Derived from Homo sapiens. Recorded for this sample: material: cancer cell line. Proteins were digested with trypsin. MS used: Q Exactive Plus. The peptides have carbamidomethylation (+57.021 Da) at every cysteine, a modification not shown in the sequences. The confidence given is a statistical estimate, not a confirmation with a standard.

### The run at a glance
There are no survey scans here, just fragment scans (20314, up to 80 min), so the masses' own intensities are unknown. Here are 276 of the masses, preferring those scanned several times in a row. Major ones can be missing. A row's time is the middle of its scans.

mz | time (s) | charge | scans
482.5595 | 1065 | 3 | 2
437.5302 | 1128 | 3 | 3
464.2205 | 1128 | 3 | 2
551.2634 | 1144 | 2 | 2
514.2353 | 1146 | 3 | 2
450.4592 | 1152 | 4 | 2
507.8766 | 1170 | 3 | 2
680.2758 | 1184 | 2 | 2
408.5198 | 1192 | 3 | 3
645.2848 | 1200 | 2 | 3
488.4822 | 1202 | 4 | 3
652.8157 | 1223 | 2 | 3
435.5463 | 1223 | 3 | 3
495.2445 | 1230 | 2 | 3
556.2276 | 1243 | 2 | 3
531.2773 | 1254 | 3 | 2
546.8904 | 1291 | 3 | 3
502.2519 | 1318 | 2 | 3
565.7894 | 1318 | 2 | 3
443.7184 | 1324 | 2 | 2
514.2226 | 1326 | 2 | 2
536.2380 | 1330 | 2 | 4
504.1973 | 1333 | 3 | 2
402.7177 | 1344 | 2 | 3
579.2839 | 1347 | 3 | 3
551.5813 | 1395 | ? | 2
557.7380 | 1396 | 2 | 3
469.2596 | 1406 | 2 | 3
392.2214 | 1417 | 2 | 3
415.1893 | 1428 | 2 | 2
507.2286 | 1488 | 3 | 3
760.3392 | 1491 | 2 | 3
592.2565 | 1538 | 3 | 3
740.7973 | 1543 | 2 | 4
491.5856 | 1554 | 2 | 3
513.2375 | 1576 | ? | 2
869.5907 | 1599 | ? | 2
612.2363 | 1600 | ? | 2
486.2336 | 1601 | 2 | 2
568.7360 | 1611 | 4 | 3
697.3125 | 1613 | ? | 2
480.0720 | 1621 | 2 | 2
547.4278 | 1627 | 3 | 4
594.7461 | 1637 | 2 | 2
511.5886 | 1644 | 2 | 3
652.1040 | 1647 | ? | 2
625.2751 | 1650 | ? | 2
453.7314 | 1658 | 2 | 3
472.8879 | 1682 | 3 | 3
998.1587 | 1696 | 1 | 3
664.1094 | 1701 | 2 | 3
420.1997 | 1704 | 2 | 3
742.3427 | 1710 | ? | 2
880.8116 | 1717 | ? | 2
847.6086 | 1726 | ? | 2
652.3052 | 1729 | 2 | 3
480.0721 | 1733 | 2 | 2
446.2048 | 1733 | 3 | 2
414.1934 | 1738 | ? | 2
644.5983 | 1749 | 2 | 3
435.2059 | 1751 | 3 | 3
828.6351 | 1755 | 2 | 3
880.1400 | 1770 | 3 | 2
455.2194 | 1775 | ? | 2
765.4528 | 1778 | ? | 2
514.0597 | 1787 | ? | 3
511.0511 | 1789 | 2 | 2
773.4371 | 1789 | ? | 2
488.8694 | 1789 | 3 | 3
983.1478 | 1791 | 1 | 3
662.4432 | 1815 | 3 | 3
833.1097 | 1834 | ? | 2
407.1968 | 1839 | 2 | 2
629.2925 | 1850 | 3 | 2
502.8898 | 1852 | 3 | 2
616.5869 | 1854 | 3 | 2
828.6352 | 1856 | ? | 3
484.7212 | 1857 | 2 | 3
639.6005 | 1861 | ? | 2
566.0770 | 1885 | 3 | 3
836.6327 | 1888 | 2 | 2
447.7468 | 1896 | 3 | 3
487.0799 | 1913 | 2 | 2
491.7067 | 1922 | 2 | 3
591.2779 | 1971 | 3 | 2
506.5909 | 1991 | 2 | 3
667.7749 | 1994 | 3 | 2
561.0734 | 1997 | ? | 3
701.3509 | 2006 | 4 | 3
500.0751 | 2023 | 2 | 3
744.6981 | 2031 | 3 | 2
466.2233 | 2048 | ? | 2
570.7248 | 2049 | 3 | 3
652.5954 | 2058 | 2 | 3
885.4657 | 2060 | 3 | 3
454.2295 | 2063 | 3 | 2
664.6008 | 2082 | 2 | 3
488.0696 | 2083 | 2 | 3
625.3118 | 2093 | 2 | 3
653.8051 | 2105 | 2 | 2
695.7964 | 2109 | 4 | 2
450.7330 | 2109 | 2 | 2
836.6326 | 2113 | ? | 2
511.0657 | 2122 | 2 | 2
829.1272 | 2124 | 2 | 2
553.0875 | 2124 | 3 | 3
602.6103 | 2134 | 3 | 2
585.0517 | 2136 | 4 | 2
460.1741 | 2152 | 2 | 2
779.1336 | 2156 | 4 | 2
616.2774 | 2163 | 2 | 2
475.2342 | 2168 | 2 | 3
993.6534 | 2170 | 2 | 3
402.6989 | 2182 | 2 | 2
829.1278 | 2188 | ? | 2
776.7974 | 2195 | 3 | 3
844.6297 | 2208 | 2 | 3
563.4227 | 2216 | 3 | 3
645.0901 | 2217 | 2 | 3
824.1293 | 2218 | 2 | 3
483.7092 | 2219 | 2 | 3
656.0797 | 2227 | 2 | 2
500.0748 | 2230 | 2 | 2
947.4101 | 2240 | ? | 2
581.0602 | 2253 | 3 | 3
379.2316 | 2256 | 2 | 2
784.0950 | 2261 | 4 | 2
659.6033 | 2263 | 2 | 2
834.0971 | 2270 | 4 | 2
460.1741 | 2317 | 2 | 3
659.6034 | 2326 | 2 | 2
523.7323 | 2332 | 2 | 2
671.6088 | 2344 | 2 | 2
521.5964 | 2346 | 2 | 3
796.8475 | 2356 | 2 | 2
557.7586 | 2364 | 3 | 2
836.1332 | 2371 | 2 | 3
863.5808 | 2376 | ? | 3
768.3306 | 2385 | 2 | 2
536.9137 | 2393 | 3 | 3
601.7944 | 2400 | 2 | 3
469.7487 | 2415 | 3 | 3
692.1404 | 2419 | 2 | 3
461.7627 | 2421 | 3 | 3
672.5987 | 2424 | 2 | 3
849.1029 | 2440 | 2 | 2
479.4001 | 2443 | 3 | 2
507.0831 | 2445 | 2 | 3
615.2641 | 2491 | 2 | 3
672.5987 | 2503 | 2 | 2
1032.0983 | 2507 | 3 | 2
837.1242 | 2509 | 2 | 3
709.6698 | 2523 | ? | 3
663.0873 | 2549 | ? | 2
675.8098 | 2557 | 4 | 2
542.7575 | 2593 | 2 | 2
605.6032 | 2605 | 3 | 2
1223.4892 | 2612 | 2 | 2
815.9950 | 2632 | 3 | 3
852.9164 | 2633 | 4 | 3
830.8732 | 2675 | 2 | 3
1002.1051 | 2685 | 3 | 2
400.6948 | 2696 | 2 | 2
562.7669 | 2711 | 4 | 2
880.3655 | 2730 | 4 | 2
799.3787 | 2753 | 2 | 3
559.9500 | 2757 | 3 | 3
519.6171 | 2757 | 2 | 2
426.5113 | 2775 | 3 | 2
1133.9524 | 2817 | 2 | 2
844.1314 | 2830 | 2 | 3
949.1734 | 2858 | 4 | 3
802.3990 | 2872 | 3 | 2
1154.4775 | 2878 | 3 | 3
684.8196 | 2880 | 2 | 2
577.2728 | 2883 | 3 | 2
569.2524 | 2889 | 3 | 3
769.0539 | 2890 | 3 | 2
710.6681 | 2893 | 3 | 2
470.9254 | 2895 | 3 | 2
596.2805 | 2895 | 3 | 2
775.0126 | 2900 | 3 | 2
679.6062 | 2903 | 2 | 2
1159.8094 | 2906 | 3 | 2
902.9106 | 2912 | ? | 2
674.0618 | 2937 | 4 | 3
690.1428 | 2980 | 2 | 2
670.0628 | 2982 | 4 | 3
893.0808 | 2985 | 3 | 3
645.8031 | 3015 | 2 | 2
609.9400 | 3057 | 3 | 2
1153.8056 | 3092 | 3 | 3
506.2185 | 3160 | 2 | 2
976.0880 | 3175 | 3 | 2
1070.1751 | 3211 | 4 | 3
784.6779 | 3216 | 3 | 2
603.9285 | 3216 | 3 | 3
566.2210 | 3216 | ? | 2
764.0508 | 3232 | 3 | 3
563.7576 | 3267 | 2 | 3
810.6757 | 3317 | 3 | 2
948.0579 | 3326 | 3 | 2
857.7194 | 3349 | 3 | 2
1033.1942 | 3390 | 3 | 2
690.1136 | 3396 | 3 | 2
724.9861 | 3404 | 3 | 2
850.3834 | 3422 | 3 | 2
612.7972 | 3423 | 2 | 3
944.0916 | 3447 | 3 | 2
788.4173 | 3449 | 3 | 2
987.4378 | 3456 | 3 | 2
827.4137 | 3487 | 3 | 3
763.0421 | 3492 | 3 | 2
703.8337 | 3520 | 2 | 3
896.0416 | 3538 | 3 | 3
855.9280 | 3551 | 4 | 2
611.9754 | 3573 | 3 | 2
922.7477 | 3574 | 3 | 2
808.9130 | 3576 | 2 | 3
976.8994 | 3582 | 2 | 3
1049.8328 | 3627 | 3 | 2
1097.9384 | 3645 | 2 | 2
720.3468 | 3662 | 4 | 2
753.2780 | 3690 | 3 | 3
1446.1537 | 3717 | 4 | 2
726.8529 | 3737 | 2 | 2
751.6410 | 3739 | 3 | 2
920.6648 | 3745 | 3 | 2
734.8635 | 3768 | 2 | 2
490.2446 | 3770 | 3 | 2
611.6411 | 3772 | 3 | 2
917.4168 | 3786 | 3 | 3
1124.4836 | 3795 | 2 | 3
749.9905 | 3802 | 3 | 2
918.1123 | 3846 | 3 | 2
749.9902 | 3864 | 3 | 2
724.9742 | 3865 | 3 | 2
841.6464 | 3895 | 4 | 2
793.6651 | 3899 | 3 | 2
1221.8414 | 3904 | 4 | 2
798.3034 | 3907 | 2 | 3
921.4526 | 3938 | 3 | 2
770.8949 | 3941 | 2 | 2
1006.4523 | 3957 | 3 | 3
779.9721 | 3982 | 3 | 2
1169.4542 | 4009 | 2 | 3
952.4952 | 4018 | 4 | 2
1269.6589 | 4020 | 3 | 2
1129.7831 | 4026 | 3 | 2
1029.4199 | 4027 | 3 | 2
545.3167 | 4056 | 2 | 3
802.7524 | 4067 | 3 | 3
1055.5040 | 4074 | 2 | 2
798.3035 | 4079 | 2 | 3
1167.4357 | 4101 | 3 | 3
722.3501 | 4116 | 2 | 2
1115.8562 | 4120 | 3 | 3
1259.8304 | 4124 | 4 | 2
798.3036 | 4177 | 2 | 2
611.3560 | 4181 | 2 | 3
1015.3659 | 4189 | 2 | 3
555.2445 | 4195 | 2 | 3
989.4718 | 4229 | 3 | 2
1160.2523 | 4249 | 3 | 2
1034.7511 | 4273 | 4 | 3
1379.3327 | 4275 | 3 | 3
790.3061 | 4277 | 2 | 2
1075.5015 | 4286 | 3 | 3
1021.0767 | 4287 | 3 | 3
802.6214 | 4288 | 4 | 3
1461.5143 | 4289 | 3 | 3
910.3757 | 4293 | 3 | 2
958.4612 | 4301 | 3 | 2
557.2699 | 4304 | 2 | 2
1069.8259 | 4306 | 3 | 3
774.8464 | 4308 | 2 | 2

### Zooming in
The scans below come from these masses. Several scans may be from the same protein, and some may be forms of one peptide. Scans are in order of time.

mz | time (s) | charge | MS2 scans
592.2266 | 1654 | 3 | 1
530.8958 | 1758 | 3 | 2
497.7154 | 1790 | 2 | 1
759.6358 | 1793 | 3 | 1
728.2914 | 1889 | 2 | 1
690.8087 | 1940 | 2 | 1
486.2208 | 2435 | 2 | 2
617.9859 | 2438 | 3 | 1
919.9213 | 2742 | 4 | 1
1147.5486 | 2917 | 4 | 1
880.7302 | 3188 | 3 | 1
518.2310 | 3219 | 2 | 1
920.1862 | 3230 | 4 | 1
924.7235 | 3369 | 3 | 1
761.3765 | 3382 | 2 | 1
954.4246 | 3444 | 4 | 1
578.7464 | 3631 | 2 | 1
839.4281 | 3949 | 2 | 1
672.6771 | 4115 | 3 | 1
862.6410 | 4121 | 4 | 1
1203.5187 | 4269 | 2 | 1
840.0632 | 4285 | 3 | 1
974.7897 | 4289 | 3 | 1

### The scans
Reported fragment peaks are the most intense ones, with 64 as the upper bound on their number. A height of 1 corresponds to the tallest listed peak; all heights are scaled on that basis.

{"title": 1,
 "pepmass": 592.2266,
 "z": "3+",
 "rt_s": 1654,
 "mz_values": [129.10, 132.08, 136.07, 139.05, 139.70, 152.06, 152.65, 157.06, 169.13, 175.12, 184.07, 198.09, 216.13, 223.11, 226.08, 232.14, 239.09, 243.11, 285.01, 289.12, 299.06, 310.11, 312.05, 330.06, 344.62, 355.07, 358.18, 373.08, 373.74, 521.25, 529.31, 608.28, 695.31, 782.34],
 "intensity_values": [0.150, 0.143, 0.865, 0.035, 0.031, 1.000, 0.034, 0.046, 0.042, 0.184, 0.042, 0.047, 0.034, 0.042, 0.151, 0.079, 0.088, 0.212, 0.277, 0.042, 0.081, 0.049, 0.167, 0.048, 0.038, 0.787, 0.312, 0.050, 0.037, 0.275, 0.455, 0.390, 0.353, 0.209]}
Peptide: NQGGYGGSSSSSSYGS[Phospho]GR
Estimated confidence: strong
Close rivals: -
From: Heterogeneous nuclear ribonucleoprotein A1 (HNRNPA1, P09651) (or a close relative)
Identified fragments: 175.12 y1, 232.14 y2, 310.11 y5(2+), 243.11 b2, 358.18 y4-H3PO4, 521.25 y5-H3PO4, 608.28 y6-H3PO4, 344.62 y6-H2O(2+), 695.31 y7-H3PO4, 782.34 y8-H3PO4, 226.08 b2-NH3

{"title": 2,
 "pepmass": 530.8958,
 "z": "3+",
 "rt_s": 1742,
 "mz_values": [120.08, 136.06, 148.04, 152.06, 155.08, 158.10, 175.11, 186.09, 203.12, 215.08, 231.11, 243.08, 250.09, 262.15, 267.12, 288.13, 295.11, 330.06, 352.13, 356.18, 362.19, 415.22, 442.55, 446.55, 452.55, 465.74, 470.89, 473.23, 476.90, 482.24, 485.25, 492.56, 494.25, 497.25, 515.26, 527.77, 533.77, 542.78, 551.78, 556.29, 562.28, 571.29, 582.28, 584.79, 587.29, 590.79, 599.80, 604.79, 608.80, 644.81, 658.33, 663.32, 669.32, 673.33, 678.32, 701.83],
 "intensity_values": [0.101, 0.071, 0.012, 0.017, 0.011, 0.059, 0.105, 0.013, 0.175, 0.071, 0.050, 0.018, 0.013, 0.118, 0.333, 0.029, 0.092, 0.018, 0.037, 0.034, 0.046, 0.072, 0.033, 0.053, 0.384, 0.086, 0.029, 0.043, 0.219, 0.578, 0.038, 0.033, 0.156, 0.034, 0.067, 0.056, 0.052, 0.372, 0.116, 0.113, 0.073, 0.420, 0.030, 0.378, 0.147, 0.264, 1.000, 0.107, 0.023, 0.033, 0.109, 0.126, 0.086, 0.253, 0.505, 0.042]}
Peptide: M[Oxidation]FGGPGTASRPSS[Phospho]SR
Estimated confidence: weak
Close rivals: M[Oxidation]FGGPGTASRPS[Phospho]SSR - very weak; M[Oxidation]FGGPGTAS[Phospho]RPSSSR - very weak; M[Oxidation]FGGPGTASRPSSS[Phospho]R - very weak
From: Vimentin (VIM, P08670)
Identified fragments, assuming the first: 262.15 y2, 215.08 y3(2+), 295.11 b2, 352.13 b3, 515.26 y5-H3PO4, 415.22 y8-H3PO4(2+), 465.74 y9-H3PO4(2+), 494.25 y10-H3PO4(2+), 542.78 y11-H3PO4(2+), 571.29 y12-H3PO4(2+), 599.80 y13-H3PO4(2+), 673.33 y14-H3PO4(2+), 231.11 b2-CH4SO, 288.13 b3-CH4SO, 267.12 a2, 155.08 int. GP, 120.08 immonium F

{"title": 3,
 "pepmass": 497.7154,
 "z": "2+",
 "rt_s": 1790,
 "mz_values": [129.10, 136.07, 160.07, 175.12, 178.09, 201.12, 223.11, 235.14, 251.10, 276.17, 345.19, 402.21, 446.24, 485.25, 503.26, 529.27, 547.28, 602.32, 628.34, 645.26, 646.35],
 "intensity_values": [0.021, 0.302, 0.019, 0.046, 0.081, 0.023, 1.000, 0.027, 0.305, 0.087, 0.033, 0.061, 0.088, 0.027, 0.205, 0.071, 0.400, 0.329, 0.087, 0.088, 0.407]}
Peptide: SYVTTS[Phospho]TR
Estimated confidence: moderate
Close rivals: SYVTT[Phospho]STR - very weak
From: Vimentin (VIM, P08670)
Identified fragments, assuming the first: 175.12 y1, 276.17 y2, 645.26 y5, 251.10 b2, 345.19 y3-H3PO4, 446.24 y4-H3PO4, 547.28 y5-H3PO4, 646.35 y6-H3PO4, 223.11 a2, 201.12 int. VT

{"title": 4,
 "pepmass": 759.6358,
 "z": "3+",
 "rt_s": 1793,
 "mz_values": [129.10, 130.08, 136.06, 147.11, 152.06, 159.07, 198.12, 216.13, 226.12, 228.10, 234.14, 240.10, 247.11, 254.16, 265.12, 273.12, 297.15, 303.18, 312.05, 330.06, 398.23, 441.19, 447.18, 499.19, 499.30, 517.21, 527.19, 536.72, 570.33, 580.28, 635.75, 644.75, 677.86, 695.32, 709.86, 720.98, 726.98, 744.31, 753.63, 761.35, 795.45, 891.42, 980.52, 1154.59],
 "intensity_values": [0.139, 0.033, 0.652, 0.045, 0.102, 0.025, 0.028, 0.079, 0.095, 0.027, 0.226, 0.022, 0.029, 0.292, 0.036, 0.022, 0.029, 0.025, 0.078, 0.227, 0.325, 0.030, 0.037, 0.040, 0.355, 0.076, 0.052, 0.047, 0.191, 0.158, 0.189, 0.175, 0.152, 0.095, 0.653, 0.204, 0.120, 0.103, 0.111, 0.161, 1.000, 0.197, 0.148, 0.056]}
Peptide: EYDHMNGSRES[Phospho]PVDCSVSK
Estimated confidence: weak
Close rivals: EYDHMNGS[Phospho]RESPVDCSVSK - very weak
From: Friend leukemia integration 1 transcription factor (FLI1, Q01543)
Identified fragments, assuming the first: 147.11 y1, 234.14 y2, 580.28 y5, 891.42 y8, 744.31 y13(2+), 129.10 y1-H2O, 130.08 y1-NH3, 216.13 y2-H2O, 527.19 b4-H2O, 536.72 b9-H2O(2+), 644.75 b11-H3PO4(2+), 265.12 a2, 726.98 parent-H3PO4(3+), 753.63 parent-H2O(3+)

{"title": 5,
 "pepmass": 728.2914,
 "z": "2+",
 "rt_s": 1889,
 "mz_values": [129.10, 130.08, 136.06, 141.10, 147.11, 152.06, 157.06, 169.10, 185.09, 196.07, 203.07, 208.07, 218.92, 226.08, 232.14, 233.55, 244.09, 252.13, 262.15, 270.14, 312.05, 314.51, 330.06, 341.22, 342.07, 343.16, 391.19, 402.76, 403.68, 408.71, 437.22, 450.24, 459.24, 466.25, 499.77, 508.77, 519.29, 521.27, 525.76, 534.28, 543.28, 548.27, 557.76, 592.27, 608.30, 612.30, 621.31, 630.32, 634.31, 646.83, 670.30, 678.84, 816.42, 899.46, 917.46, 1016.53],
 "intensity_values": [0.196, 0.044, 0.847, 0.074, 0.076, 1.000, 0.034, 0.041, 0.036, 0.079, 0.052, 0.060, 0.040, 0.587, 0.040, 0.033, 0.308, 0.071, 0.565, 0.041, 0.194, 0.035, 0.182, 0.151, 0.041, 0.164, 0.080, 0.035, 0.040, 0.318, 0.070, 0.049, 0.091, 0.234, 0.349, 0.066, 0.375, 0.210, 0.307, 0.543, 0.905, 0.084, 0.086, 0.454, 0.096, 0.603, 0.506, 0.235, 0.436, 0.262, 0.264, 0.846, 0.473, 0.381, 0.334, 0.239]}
Peptide: SSS[Phospho]VTS[Phospho]IDKESR
Estimated confidence: strong
Close rivals: -
From: Syntaxin-binding protein 5 (STXBP5, Q5T5C0)
Identified fragments: 262.15 y2, 391.19 y3, 519.29 y4, 634.31 y5, 557.76 y9(2+), 342.07 b3, 816.42 y7-H3PO4, 408.71 y7-H3PO4(2+), 917.46 y8-H3PO4, 459.24 y8-H3PO4(2+), 1016.53 y9-H3PO4, 508.77 y9-H3PO4(2+), 592.27 y10-H3PO4(2+), 157.06 b2-H2O, 244.09 b3-H3PO4, 343.16 b4-H3PO4

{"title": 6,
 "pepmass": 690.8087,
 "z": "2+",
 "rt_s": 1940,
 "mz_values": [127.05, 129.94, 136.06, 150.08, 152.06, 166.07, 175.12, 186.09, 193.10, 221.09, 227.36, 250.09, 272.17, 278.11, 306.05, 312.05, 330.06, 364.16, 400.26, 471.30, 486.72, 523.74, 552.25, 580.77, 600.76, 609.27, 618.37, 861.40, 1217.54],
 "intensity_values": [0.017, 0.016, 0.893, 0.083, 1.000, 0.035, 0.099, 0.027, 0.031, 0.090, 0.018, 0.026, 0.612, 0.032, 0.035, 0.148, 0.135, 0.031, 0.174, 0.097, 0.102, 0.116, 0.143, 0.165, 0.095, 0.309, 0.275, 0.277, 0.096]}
Peptide: YGGGGQY[Phospho]FAKPR
Estimated confidence: very strong
Close rivals: -
From: Heterogeneous nuclear ribonucleoprotein A1 (HNRNPA1, P09651)
Identified fragments: 175.12 y1, 272.17 y2, 400.26 y3, 471.30 y4, 618.37 y5, 861.40 y6, 523.74 y8(2+), 552.25 y9(2+), 580.77 y10(2+), 1217.54 y11, 609.27 y11(2+), 221.09 b2, 278.11 b3, 486.72 y7-NH3(2+), 600.76 y11-NH3(2+), 193.10 a2, 186.09 int. GQ

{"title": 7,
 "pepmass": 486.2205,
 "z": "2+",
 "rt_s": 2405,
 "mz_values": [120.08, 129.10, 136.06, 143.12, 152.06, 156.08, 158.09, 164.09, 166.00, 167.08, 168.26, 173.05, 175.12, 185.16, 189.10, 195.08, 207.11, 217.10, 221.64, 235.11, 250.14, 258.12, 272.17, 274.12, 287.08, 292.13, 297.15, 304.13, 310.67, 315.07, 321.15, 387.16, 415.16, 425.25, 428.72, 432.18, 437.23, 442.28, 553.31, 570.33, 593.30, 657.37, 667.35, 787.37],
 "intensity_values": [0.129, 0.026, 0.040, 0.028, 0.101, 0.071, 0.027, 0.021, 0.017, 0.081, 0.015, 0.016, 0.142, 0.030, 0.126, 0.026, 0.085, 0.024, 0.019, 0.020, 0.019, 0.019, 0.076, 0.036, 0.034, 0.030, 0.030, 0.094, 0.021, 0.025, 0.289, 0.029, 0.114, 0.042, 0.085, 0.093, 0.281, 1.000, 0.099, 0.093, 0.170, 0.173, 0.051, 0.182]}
Peptide: S[Phospho]FSQPGLR
Estimated confidence: very strong
Close rivals: -
From: TBC1 domain family member 1 (TBC1D1, Q86TI0)
Identified fragments: 175.12 y1, 442.28 y4, 221.64 y4(2+), 570.33 y5, 657.37 y6, 315.07 b2, 158.09 y1-NH3, 425.25 y4-NH3, 553.31 y5-NH3, 217.10 b2-H3PO4, 304.13 b3-H3PO4, 432.18 b4-H3PO4, 287.08 a2, 437.23 parent-H3PO4(2+), 207.11 int. FS-CO, 235.11 int. FS, 120.08 immonium F

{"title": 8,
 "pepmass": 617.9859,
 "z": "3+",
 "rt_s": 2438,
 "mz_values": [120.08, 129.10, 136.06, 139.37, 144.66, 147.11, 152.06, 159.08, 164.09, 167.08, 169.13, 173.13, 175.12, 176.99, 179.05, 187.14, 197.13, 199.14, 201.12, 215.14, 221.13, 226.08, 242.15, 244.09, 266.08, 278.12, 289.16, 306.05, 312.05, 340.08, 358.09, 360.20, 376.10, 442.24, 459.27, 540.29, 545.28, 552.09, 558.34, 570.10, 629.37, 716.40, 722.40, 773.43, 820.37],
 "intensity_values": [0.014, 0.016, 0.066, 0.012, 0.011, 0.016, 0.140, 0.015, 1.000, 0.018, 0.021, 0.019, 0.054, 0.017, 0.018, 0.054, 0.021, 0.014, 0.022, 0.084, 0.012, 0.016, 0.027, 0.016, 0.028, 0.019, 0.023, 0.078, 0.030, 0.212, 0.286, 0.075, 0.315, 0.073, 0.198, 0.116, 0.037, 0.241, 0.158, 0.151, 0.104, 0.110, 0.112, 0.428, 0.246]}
Peptide: S[Phospho]RQSVVTLQGSAVVANR
Estimated confidence: weak
Close rivals: SRQS[Phospho]VVTLQGSAVVANR - weak; SRQSVVT[Phospho]LQGSAVVANR - very weak
From: Protein phosphatase Slingshot homolog 3 (SSH3, Q8TE77)
Identified fragments, assuming the first: 175.12 y1, 289.16 y2, 360.20 y3, 459.27 y4, 558.34 y5, 629.37 y6, 716.40 y7, 773.43 y8, 442.24 y4-NH3, 540.29 b5-H3PO4, 820.37 b7-H2O

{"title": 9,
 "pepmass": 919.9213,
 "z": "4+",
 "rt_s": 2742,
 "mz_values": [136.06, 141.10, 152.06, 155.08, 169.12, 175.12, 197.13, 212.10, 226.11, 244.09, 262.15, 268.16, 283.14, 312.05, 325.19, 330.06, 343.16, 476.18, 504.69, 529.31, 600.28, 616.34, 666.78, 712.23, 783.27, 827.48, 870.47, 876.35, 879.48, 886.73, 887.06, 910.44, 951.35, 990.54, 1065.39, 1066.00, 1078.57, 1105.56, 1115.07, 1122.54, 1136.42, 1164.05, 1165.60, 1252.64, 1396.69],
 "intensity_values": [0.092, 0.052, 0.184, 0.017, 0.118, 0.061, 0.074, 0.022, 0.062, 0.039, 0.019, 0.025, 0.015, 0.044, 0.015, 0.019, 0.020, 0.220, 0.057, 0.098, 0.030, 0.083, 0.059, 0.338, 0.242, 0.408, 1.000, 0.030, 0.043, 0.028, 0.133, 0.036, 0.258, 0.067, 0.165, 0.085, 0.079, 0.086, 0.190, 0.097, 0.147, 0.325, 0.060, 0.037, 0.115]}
Peptide: KLQLGTSQEGQGQTAS[Phospho]HGELLTPVAGGPAAGCCCR
Estimated confidence: very weak
Close rivals: KLQLGTS[Phospho]QEGQGQTASHGELLTPVAGGPAAGCCCR - very weak; KLQLGTSQEGQGQT[Phospho]ASHGELLTPVAGGPAAGCCCR - very weak; KLQLGT[Phospho]SQEGQGQTASHGELLTPVAGGPAAGCCCR - very weak
From: Calcium/calmodulin-dependent protein kinase type 1 (CAMK1, Q14012)
Identified fragments, assuming the first: 175.12 y1, 712.23 y5, 783.27 y6, 951.35 y8, 476.18 y8(2+), 504.69 y9(2+), 1065.39 y10, 1136.42 y11, 666.78 y13(2+), 1066.00 b20(2+), 1122.54 b21(2+), 1164.05 b22-H2O(2+), 212.10 int. GGP, 268.16 int. PVA, 283.14 int. AGGP, 325.19 int. PVAG

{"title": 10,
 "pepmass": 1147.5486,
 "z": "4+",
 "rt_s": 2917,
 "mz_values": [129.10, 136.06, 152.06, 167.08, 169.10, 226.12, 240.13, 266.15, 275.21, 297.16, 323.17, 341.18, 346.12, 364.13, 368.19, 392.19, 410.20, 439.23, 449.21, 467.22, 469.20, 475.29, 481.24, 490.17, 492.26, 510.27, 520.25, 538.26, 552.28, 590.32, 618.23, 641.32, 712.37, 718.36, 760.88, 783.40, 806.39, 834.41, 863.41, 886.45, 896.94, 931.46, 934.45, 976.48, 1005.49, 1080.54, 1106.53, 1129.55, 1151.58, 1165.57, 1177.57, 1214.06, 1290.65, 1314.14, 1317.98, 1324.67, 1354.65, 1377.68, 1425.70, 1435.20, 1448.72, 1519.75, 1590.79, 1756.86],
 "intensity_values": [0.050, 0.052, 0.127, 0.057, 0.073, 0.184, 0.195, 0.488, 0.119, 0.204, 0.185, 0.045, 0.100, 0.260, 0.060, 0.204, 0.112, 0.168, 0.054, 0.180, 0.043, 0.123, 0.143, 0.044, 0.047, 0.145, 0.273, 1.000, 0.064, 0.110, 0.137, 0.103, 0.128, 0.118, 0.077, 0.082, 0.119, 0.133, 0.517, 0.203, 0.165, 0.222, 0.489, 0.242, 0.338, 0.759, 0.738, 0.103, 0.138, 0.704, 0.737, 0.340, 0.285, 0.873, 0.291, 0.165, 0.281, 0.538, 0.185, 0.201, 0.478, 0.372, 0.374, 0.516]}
Peptide: no peptide assigned

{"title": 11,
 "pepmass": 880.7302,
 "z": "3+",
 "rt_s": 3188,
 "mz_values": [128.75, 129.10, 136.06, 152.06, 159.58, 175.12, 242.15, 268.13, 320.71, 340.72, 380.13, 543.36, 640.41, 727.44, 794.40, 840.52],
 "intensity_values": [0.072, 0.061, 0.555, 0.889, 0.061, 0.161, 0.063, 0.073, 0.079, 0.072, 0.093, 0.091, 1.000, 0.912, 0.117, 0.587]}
Peptide: FRS[Phospho]PSDEGPGSMGDDGQLSPGVLVR
Estimated confidence: weak
Close rivals: FRSPS[Phospho]DEGPGSMGDDGQLSPGVLVR - very weak; FRSPSDEGPGS[Phospho]MGDDGQLSPGVLVR - very weak
From: Mitogen-activated protein kinase kinase kinase kinase 1 (MAP4K1, Q92918)
Identified fragments, assuming the first: 175.12 y1, 543.36 y5, 640.41 y6, 320.71 y6(2+), 727.44 y7, 840.52 y8, 794.40 y16(2+), 242.15 int. QL

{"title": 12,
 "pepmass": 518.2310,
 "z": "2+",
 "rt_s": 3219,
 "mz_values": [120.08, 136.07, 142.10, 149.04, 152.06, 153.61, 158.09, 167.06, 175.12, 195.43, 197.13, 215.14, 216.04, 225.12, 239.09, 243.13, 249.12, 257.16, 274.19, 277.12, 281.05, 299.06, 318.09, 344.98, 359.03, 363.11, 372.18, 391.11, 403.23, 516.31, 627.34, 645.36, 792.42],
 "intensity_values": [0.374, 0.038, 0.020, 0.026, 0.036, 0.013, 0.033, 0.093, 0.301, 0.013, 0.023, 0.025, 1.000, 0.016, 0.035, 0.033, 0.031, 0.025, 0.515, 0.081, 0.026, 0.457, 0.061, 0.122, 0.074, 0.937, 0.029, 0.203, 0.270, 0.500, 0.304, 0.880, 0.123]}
Peptide: Y[Phospho]FELEVR
Estimated confidence: very strong
Close rivals: -
From: Protein scribble homolog (SCRIB, Q14160)
Identified fragments: 175.12 y1, 274.19 y2, 403.23 y3, 516.31 y4, 645.36 y5, 792.42 y6, 391.11 b2, 158.09 y1-NH3, 257.16 y2-NH3, 627.34 y5-H2O, 216.04 a1, 363.11 a2, 215.14 int. EL-CO, 225.12 int. EL-H2O, 243.13 int. EL, 249.12 int. FE-CO, 277.12 int. FE, 372.18 int. ELE, 120.08 immonium F

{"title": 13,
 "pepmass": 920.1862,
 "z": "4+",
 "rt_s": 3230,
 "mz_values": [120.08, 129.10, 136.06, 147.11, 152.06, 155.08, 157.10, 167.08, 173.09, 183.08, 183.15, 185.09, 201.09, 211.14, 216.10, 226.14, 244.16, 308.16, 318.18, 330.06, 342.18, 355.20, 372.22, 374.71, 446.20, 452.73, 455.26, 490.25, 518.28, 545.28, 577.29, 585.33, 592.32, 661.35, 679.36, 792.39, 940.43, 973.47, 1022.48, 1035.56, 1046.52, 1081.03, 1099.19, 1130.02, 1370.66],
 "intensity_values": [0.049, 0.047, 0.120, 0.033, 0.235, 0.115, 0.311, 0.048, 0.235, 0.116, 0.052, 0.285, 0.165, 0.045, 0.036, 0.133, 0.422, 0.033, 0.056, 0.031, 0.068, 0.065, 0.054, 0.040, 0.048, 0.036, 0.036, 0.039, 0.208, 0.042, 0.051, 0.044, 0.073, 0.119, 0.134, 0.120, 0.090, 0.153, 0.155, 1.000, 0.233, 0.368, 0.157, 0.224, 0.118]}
Peptide: EAPSPLMIHSPQMSQFQSLTHQS[Phospho]PPQQNVQPK
Estimated confidence: weak
Close rivals: EAPSPLMIHSPQMSQFQS[Phospho]LTHQSPPQQNVQPK - very weak; EAPSPLMIHSPQMSQFQSLT[Phospho]HQSPPQQNVQPK - very weak; EAPSPLMIHS[Phospho]PQMSQFQSLTHQSPPQQNVQPK - very weak
From: Bromodomain-containing protein 4 (BRD4, O60885), if the peptide is right
Identified fragments, assuming the first: 147.11 y1, 244.16 y2, 372.22 y3, 585.33 y5, 1035.56 y9, 518.28 y9(2+), 1022.48 y17(2+), 1130.02 y19(2+), 201.09 b2, 129.10 y1-H2O, 355.20 y3-NH3, 940.43 y16-NH3(2+), 183.08 b2-H2O, 577.29 b6-H2O, 173.09 a2, 157.10 int. PS-CO, 167.08 int. PS-H2O, 183.15 int. PL-CO, 185.09 int. PS, 211.14 int. PL, 216.10 int. SQ, 342.18 int. PLM, 592.32 int. PLMIH, 679.36 int. PLMIHS, 120.08 immonium F

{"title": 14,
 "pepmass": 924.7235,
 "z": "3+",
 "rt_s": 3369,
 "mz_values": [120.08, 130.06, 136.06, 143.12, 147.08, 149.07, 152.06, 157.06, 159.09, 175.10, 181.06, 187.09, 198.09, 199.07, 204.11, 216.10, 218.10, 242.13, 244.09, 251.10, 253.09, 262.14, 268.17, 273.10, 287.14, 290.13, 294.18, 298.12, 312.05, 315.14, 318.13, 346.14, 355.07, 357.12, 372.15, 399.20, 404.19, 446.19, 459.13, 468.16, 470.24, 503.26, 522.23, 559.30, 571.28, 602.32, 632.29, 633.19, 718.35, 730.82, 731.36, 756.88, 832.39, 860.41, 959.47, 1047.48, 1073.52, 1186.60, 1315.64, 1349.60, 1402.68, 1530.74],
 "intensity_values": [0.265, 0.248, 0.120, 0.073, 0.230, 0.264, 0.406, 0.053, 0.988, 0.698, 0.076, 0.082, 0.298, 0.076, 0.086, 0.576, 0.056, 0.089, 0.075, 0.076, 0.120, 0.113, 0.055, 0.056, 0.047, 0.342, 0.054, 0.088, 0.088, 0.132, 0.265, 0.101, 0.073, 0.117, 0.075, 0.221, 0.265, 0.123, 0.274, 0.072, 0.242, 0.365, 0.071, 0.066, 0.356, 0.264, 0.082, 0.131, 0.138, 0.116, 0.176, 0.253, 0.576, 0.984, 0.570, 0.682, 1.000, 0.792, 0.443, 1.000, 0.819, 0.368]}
Peptide: SSSQY[Phospho]IESFWQSSQSQNFTAHDK
Estimated confidence: weak
Close rivals: SS[Phospho]SQYIESFWQSSQSQNFTAHDK - very weak; SSS[Phospho]QYIESFWQSSQSQNFTAHDK - very weak; S[Phospho]SSQYIESFWQSSQSQNFTAHDK - very weak
From: Torsin-1A-interacting protein 1 (TOR1AIP1, Q5JTV8)
Identified fragments, assuming the first: 262.14 y2, 399.20 y3, 470.24 y4, 571.28 y5, 718.35 y6, 832.39 y7, 1047.48 y9, 1349.60 y12, 633.19 b5, 730.82 y13-NH3(2+), 157.06 b2-H2O, 244.09 b3-H2O, 372.15 b4-H2O, 147.08 a2, 459.13 int. SQY[Phospho], 120.08 immonium F, 159.09 immonium W

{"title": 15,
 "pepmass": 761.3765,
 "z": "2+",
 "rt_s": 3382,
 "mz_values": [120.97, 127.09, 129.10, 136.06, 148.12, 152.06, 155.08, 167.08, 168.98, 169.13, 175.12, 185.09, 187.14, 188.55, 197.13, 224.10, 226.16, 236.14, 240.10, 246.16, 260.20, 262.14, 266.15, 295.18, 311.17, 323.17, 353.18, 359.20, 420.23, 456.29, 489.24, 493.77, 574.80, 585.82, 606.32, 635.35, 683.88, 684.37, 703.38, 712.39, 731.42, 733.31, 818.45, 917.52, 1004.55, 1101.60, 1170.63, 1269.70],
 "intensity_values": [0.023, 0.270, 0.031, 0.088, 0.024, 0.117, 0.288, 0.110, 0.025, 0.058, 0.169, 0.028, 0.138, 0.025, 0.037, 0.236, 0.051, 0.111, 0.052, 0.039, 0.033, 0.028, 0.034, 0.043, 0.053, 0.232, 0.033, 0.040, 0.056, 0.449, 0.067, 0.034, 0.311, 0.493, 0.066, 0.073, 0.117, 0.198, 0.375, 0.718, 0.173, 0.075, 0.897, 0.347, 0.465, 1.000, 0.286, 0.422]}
Peptide: GPVS[Phospho]PSVSFQPLAR
Estimated confidence: very strong
Close rivals: -
From: Mitochondrial antiviral-signaling protein (MAVS, Q7Z434)
Identified fragments: 175.12 y1, 246.16 y2, 456.29 y4, 731.42 y6, 818.45 y7, 917.52 y8, 1004.55 y9, 1101.60 y10, 155.08 b2, 1170.63 y11-H3PO4, 585.82 y11-H3PO4(2+), 1269.70 y12-H3PO4, 635.35 y12-H3PO4(2+), 683.88 y13-H3PO4(2+), 236.14 b3-H2O, 323.17 b4-H3PO4, 420.23 b5-H3PO4, 606.32 b7-H3PO4, 127.09 a2, 226.16 a3, 712.39 parent-H3PO4(2+), 167.08 int. PS-H2O, 169.13 int. PV-CO, 185.09 int. PS, 197.13 int. PV

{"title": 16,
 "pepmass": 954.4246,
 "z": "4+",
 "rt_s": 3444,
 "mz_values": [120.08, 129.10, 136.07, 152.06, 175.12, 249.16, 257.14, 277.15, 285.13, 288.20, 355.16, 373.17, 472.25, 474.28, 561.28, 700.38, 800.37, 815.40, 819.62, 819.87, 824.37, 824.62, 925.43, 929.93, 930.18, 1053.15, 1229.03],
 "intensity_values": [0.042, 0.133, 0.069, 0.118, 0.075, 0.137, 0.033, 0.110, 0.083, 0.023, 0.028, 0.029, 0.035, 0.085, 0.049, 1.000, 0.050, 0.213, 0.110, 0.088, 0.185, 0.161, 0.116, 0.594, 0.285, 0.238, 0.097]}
Peptide: LYFHSDTCLPLRPQEMEVDS[Phospho]EDEKDPEWLR
Estimated confidence: moderate
Close rivals: LYFHS[Phospho]DTCLPLRPQEMEVDSEDEKDPEWLR - very weak; LYFHSDT[Phospho]CLPLRPQEMEVDSEDEKDPEWLR - very weak
From: Polycomb protein SUZ12 (SUZ12, Q15022)
Identified fragments, assuming the first: 175.12 y1, 288.20 y2, 474.28 y3, 700.38 y5, 815.40 y6, 472.25 y7(2+), 277.15 b2, 561.28 b4, 800.37 y13-H3PO4(2+), 373.17 b6-H2O(2+), 249.16 a2, 929.93 parent-H3PO4(4+), 257.14 int. FH-CO, 285.13 int. FH, 355.16 int. PQE, 120.08 immonium F, 930.18 parent-H3PO4(4+) iso1

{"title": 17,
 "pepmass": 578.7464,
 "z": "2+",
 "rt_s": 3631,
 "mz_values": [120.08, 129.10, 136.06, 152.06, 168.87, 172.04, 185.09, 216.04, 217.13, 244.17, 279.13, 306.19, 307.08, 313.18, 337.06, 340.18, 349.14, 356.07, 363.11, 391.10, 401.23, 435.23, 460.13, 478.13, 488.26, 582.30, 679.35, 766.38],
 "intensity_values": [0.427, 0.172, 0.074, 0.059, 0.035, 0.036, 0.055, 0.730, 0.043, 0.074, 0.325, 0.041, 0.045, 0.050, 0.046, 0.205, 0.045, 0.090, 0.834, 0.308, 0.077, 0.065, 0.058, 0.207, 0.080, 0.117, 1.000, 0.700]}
Peptide: Y[Phospho]FSPFRPY
Estimated confidence: very strong
Close rivals: -
From: Serine/arginine-rich splicing factor 9 (SRSF9, Q13242)
Identified fragments: 279.13 y2, 435.23 y3, 582.30 y4, 679.35 y5, 340.18 y5(2+), 766.38 y6, 391.10 b2, 478.13 b3, 460.13 b3-H2O, 216.04 a1, 363.11 a2, 185.09 int. SP, 401.23 int. PFR, 488.26 int. SPFR, 120.08 immonium F

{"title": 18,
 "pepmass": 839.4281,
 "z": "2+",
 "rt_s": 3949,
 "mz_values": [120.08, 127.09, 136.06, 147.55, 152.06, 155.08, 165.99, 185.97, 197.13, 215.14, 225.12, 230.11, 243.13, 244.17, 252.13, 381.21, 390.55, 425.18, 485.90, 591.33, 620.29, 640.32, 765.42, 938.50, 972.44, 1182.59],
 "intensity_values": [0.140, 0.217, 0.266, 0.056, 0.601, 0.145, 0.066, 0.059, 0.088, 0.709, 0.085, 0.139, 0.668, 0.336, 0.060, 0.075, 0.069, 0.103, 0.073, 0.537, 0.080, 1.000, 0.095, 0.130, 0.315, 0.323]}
Peptide: ELVGPPLAETVFT[Phospho]PK
Estimated confidence: strong
Close rivals: -
From: E3 SUMO-protein ligase RanBP2 (RANBP2, P49792)
Identified fragments: 244.17 y2, 425.18 y3, 972.44 y8, 1182.59 y10, 640.32 y11(2+), 243.13 b2, 591.33 y11-H3PO4(2+), 225.12 b2-H2O, 381.21 b4-H2O, 215.14 a2, 127.09 int. GP-CO, 155.08 int. GP, 252.13 int. GPP, 120.08 immonium F

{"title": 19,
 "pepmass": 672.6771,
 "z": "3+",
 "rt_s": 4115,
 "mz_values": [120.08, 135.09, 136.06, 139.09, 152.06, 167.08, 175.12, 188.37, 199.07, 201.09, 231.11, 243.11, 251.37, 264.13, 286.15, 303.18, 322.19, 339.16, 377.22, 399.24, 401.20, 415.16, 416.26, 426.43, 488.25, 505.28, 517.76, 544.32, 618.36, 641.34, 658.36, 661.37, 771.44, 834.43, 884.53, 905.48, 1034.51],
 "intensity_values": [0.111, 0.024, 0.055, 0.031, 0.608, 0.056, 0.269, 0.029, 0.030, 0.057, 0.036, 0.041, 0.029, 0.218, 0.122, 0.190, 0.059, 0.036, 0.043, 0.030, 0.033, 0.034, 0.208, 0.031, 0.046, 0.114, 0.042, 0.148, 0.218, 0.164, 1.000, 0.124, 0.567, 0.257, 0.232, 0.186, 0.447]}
Peptide: S[Phospho]PPLQLSEAELLNQLQR
Estimated confidence: very strong
Close rivals: -
From: Zinc finger protein 646 (ZNF646, O15015)
Identified fragments: 175.12 y1, 303.18 y2, 416.26 y3, 544.32 y4, 658.36 y5, 771.44 y6, 884.53 y7, 286.15 y2-NH3, 399.24 y3-NH3, 641.34 y5-NH3, 167.08 b2-H3PO4, 264.13 b3-H3PO4, 377.22 b4-H3PO4, 505.28 b5-H3PO4, 618.36 b6-H3PO4, 834.43 b8-H3PO4, 905.48 b9-H3PO4, 1034.51 b10-H3PO4, 201.09 int. EA, 243.11 int. NQ, 401.20 int. LSEA

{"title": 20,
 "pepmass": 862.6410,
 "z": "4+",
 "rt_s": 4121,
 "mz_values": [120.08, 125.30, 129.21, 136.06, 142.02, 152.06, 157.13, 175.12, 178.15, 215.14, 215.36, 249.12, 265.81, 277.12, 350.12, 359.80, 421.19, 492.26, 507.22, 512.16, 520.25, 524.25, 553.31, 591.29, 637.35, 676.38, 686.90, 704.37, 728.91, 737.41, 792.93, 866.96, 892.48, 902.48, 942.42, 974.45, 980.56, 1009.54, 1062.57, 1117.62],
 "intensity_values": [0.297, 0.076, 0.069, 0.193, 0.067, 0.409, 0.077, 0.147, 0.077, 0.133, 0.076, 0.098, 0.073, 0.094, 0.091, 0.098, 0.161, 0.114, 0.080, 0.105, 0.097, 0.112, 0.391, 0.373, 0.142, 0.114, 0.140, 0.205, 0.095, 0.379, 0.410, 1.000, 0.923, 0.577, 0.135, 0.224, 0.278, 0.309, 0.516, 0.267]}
Peptide: GFS[Phospho]FVAITS[Phospho]DDESQAMQTVGVHSIVQQLHR
Estimated confidence: weak
Close rivals: GFS[Phospho]FVAITSDDES[Phospho]QAMQTVGVHSIVQQLHR - very weak; GFS[Phospho]FVAIT[Phospho]SDDESQAMQTVGVHSIVQQLHR - very weak
From: Ribosomal protein S6 kinase alpha-3 (RPS6KA3, P51812)
Identified fragments, assuming the first: 175.12 y1, 553.31 y4, 980.56 y8, 1117.62 y9, 637.35 y11(2+), 686.90 y12(2+), 737.41 y13(2+), 866.96 y15(2+), 902.48 y16(2+), 728.91 y13-NH3(2+), 792.93 y14-NH3(2+), 421.19 b4-H3PO4, 520.25 b5-H3PO4, 591.29 b6-H3PO4, 704.37 b7-H3PO4, 215.14 int. IT, 120.08 immonium F

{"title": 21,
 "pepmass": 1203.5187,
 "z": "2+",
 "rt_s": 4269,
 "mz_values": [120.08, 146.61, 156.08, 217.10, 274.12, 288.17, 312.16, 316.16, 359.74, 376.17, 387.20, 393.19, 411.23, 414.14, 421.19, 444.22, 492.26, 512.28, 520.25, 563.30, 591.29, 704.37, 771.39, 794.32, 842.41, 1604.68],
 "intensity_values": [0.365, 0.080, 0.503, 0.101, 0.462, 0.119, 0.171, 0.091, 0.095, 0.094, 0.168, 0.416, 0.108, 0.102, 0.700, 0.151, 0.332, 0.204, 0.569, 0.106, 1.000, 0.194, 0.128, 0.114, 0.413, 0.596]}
Peptide: GFS[Phospho]FVAITSDDESQAMQTVGVH
Estimated confidence: very strong
Close rivals: -
From: Ribosomal protein S6 kinase alpha-3 (RPS6KA3, P51812)
Identified fragments: 156.08 y1, 312.16 y3, 411.23 y4, 512.28 y5, 842.41 y8, 1604.68 y15, 274.12 b3-H3PO4, 421.19 b4-H3PO4, 520.25 b5-H3PO4, 591.29 b6-H3PO4, 704.37 b7-H3PO4, 414.14 int. S[Phospho]FV, 120.08 immonium F

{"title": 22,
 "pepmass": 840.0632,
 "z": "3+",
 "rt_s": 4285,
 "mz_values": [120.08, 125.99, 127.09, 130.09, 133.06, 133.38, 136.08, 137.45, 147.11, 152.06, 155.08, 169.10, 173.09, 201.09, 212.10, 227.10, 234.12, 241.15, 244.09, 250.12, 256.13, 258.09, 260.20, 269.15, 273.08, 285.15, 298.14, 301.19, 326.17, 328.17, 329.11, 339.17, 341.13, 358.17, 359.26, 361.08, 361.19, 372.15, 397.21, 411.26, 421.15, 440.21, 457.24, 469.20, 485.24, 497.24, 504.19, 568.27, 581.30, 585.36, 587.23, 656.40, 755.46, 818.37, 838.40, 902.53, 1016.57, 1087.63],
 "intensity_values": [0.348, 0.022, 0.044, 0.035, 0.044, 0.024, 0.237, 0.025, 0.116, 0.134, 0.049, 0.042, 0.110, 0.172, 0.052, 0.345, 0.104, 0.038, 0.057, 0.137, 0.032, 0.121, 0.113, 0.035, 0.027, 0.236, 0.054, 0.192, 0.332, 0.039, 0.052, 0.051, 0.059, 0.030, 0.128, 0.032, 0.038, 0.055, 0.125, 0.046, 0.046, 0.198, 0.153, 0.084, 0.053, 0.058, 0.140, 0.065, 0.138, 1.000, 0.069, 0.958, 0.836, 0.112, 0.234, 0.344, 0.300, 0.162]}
Peptide: AENGLLMT[Phospho]PCYTANFVAPEVLK
Estimated confidence: moderate
Close rivals: AENGLLMTPCY[Phospho]TANFVAPEVLK - very weak; AENGLLMTPCYT[Phospho]ANFVAPEVLK - very weak
From: Ribosomal protein S6 kinase alpha-3 (RPS6KA3, P51812) (or a close relative)
Identified fragments, assuming the first: 147.11 y1, 260.20 y2, 359.26 y3, 585.36 y5, 656.40 y6, 755.46 y7, 902.53 y8, 1016.57 y9, 201.09 b2, 372.15 b4, 485.24 b5, 130.09 y1-NH3, 581.30 b6-NH3, 173.09 a2, 457.24 a5, 169.10 int. AP, 227.10 int. PE, 244.09 int. EN, 258.09 int. PC, 285.15 int. NGL, 298.14 int. APE, 326.17 int. PEV, 361.19 int. NFV, 397.21 int. VAPE, 421.15 int. PCY, 120.08 immonium F, 136.08 immonium Y

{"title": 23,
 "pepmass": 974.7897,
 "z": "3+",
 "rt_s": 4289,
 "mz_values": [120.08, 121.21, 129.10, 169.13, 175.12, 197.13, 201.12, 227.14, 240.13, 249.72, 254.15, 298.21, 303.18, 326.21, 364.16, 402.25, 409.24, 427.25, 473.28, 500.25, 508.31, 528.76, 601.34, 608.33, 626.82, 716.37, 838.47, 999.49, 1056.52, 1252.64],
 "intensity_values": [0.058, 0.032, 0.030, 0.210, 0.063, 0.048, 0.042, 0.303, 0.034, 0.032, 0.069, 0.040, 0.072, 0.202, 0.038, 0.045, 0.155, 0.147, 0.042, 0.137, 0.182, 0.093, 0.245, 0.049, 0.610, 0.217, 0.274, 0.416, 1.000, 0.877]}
Peptide: [Acetyl]-ALVTVSRS[Phospho]PPGS[Phospho]GASTPVGPWDQAVQR
Estimated confidence: very weak
Close rivals: [Acetyl]-ALVTVSRS[Phospho]PPGSGAST[Phospho]PVGPWDQAVQR - very weak; [Acetyl]-ALVTVSRS[Phospho]PPGSGAS[Phospho]TPVGPWDQAVQR - very weak
From: Protein phosphatase Slingshot homolog 3 (SSH3, Q8TE77), if the peptide is right
Identified fragments, assuming the first: 175.12 y1, 303.18 y2, 402.25 y3, 473.28 y4, 601.34 y5, 716.37 y6, 999.49 y8, 500.25 y8(2+), 1056.52 y9, 528.76 y9(2+), 1252.64 y11, 626.82 y11(2+), 227.14 b2, 326.21 b3, 427.25 b4, 409.24 b4-H2O, 508.31 b5-H2O, 838.47 b8-H3PO4, 298.21 a3, 169.13 int. PV-CO, 197.13 int. PV, 201.12 int. VT, 254.15 int. PVG

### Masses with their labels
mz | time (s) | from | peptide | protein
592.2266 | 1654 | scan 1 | NQGGYGGSSSSSSYGS[Phospho]GR | HNRNPA1 (or a close relative)
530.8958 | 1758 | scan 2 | M[Oxidation]FGGPGTASRPSS[Phospho]SR (site uncertain) | VIM
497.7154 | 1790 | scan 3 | SYVTTS[Phospho]TR (site uncertain) | VIM
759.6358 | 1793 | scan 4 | EYDHMNGSRES[Phospho]PVDCSVSK (site uncertain) | FLI1
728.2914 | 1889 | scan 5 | SSS[Phospho]VTS[Phospho]IDKESR | STXBP5
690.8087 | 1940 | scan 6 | YGGGGQY[Phospho]FAKPR | HNRNPA1
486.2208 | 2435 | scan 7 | S[Phospho]FSQPGLR | TBC1D1
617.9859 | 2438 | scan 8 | S[Phospho]RQSVVTLQGSAVVANR (site uncertain) | SSH3
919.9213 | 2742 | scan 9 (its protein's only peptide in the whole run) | KLQLGTSQEGQGQTAS[Phospho]HGELLTPVAGGPAAGCCCR (site uncertain) | CAMK1 (rests on one peptide)
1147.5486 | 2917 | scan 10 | not assigned | -
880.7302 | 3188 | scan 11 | FRS[Phospho]PSDEGPGSMGDDGQLSPGVLVR (site uncertain) | MAP4K1
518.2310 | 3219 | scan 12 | Y[Phospho]FELEVR | SCRIB
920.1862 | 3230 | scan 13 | EAPSPLMIHSPQMSQFQSLTHQS[Phospho]PPQQNVQPK (only a guess) | BRD4, if the peptide is right
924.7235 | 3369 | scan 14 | SSSQY[Phospho]IESFWQSSQSQNFTAHDK (site uncertain) | TOR1AIP1
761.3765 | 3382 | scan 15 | GPVS[Phospho]PSVSFQPLAR | MAVS
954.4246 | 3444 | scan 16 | LYFHSDTCLPLRPQEMEVDS[Phospho]EDEKDPEWLR (site uncertain) | SUZ12
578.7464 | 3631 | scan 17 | Y[Phospho]FSPFRPY | SRSF9
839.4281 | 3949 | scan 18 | ELVGPPLAETVFT[Phospho]PK | RANBP2
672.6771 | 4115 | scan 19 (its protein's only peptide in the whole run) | S[Phospho]PPLQLSEAELLNQLQR | ZNF646 (rests on one peptide)
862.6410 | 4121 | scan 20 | GFS[Phospho]FVAITS[Phospho]DDESQAMQTVGVHSIVQQLHR (site uncertain) | RPS6KA3
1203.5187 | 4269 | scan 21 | GFS[Phospho]FVAITSDDESQAMQTVGVH | RPS6KA3
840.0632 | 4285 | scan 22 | AENGLLMT[Phospho]PCYTANFVAPEVLK (site uncertain) | RPS6KA3 (or a close relative)
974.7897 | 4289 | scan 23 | [Acetyl]-ALVTVSRS[Phospho]PPGS[Phospho]GASTPVGPWDQAVQR (only a guess) | SSH3, if the peptide is right

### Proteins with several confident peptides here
- Scans 1 and 6: 2 peptides of Heterogeneous nuclear ribonucleoprotein A1 (HNRNPA1, P09651). These scans cover residues 341-370 of its 372 residues. 1 of the peptides could also come from a close relative.
- Scans 2 and 3: 2 peptides of Vimentin (VIM, P08670). These scans cover residues 14-36 of its 466 residues.
- Scans 20, 21 and 22: 3 peptides of Ribosomal protein S6 kinase alpha-3 (RPS6KA3, P51812). These scans cover residues 384-413 and 570-591 of its 740 residues. 1 of the peptides could also come from a close relative.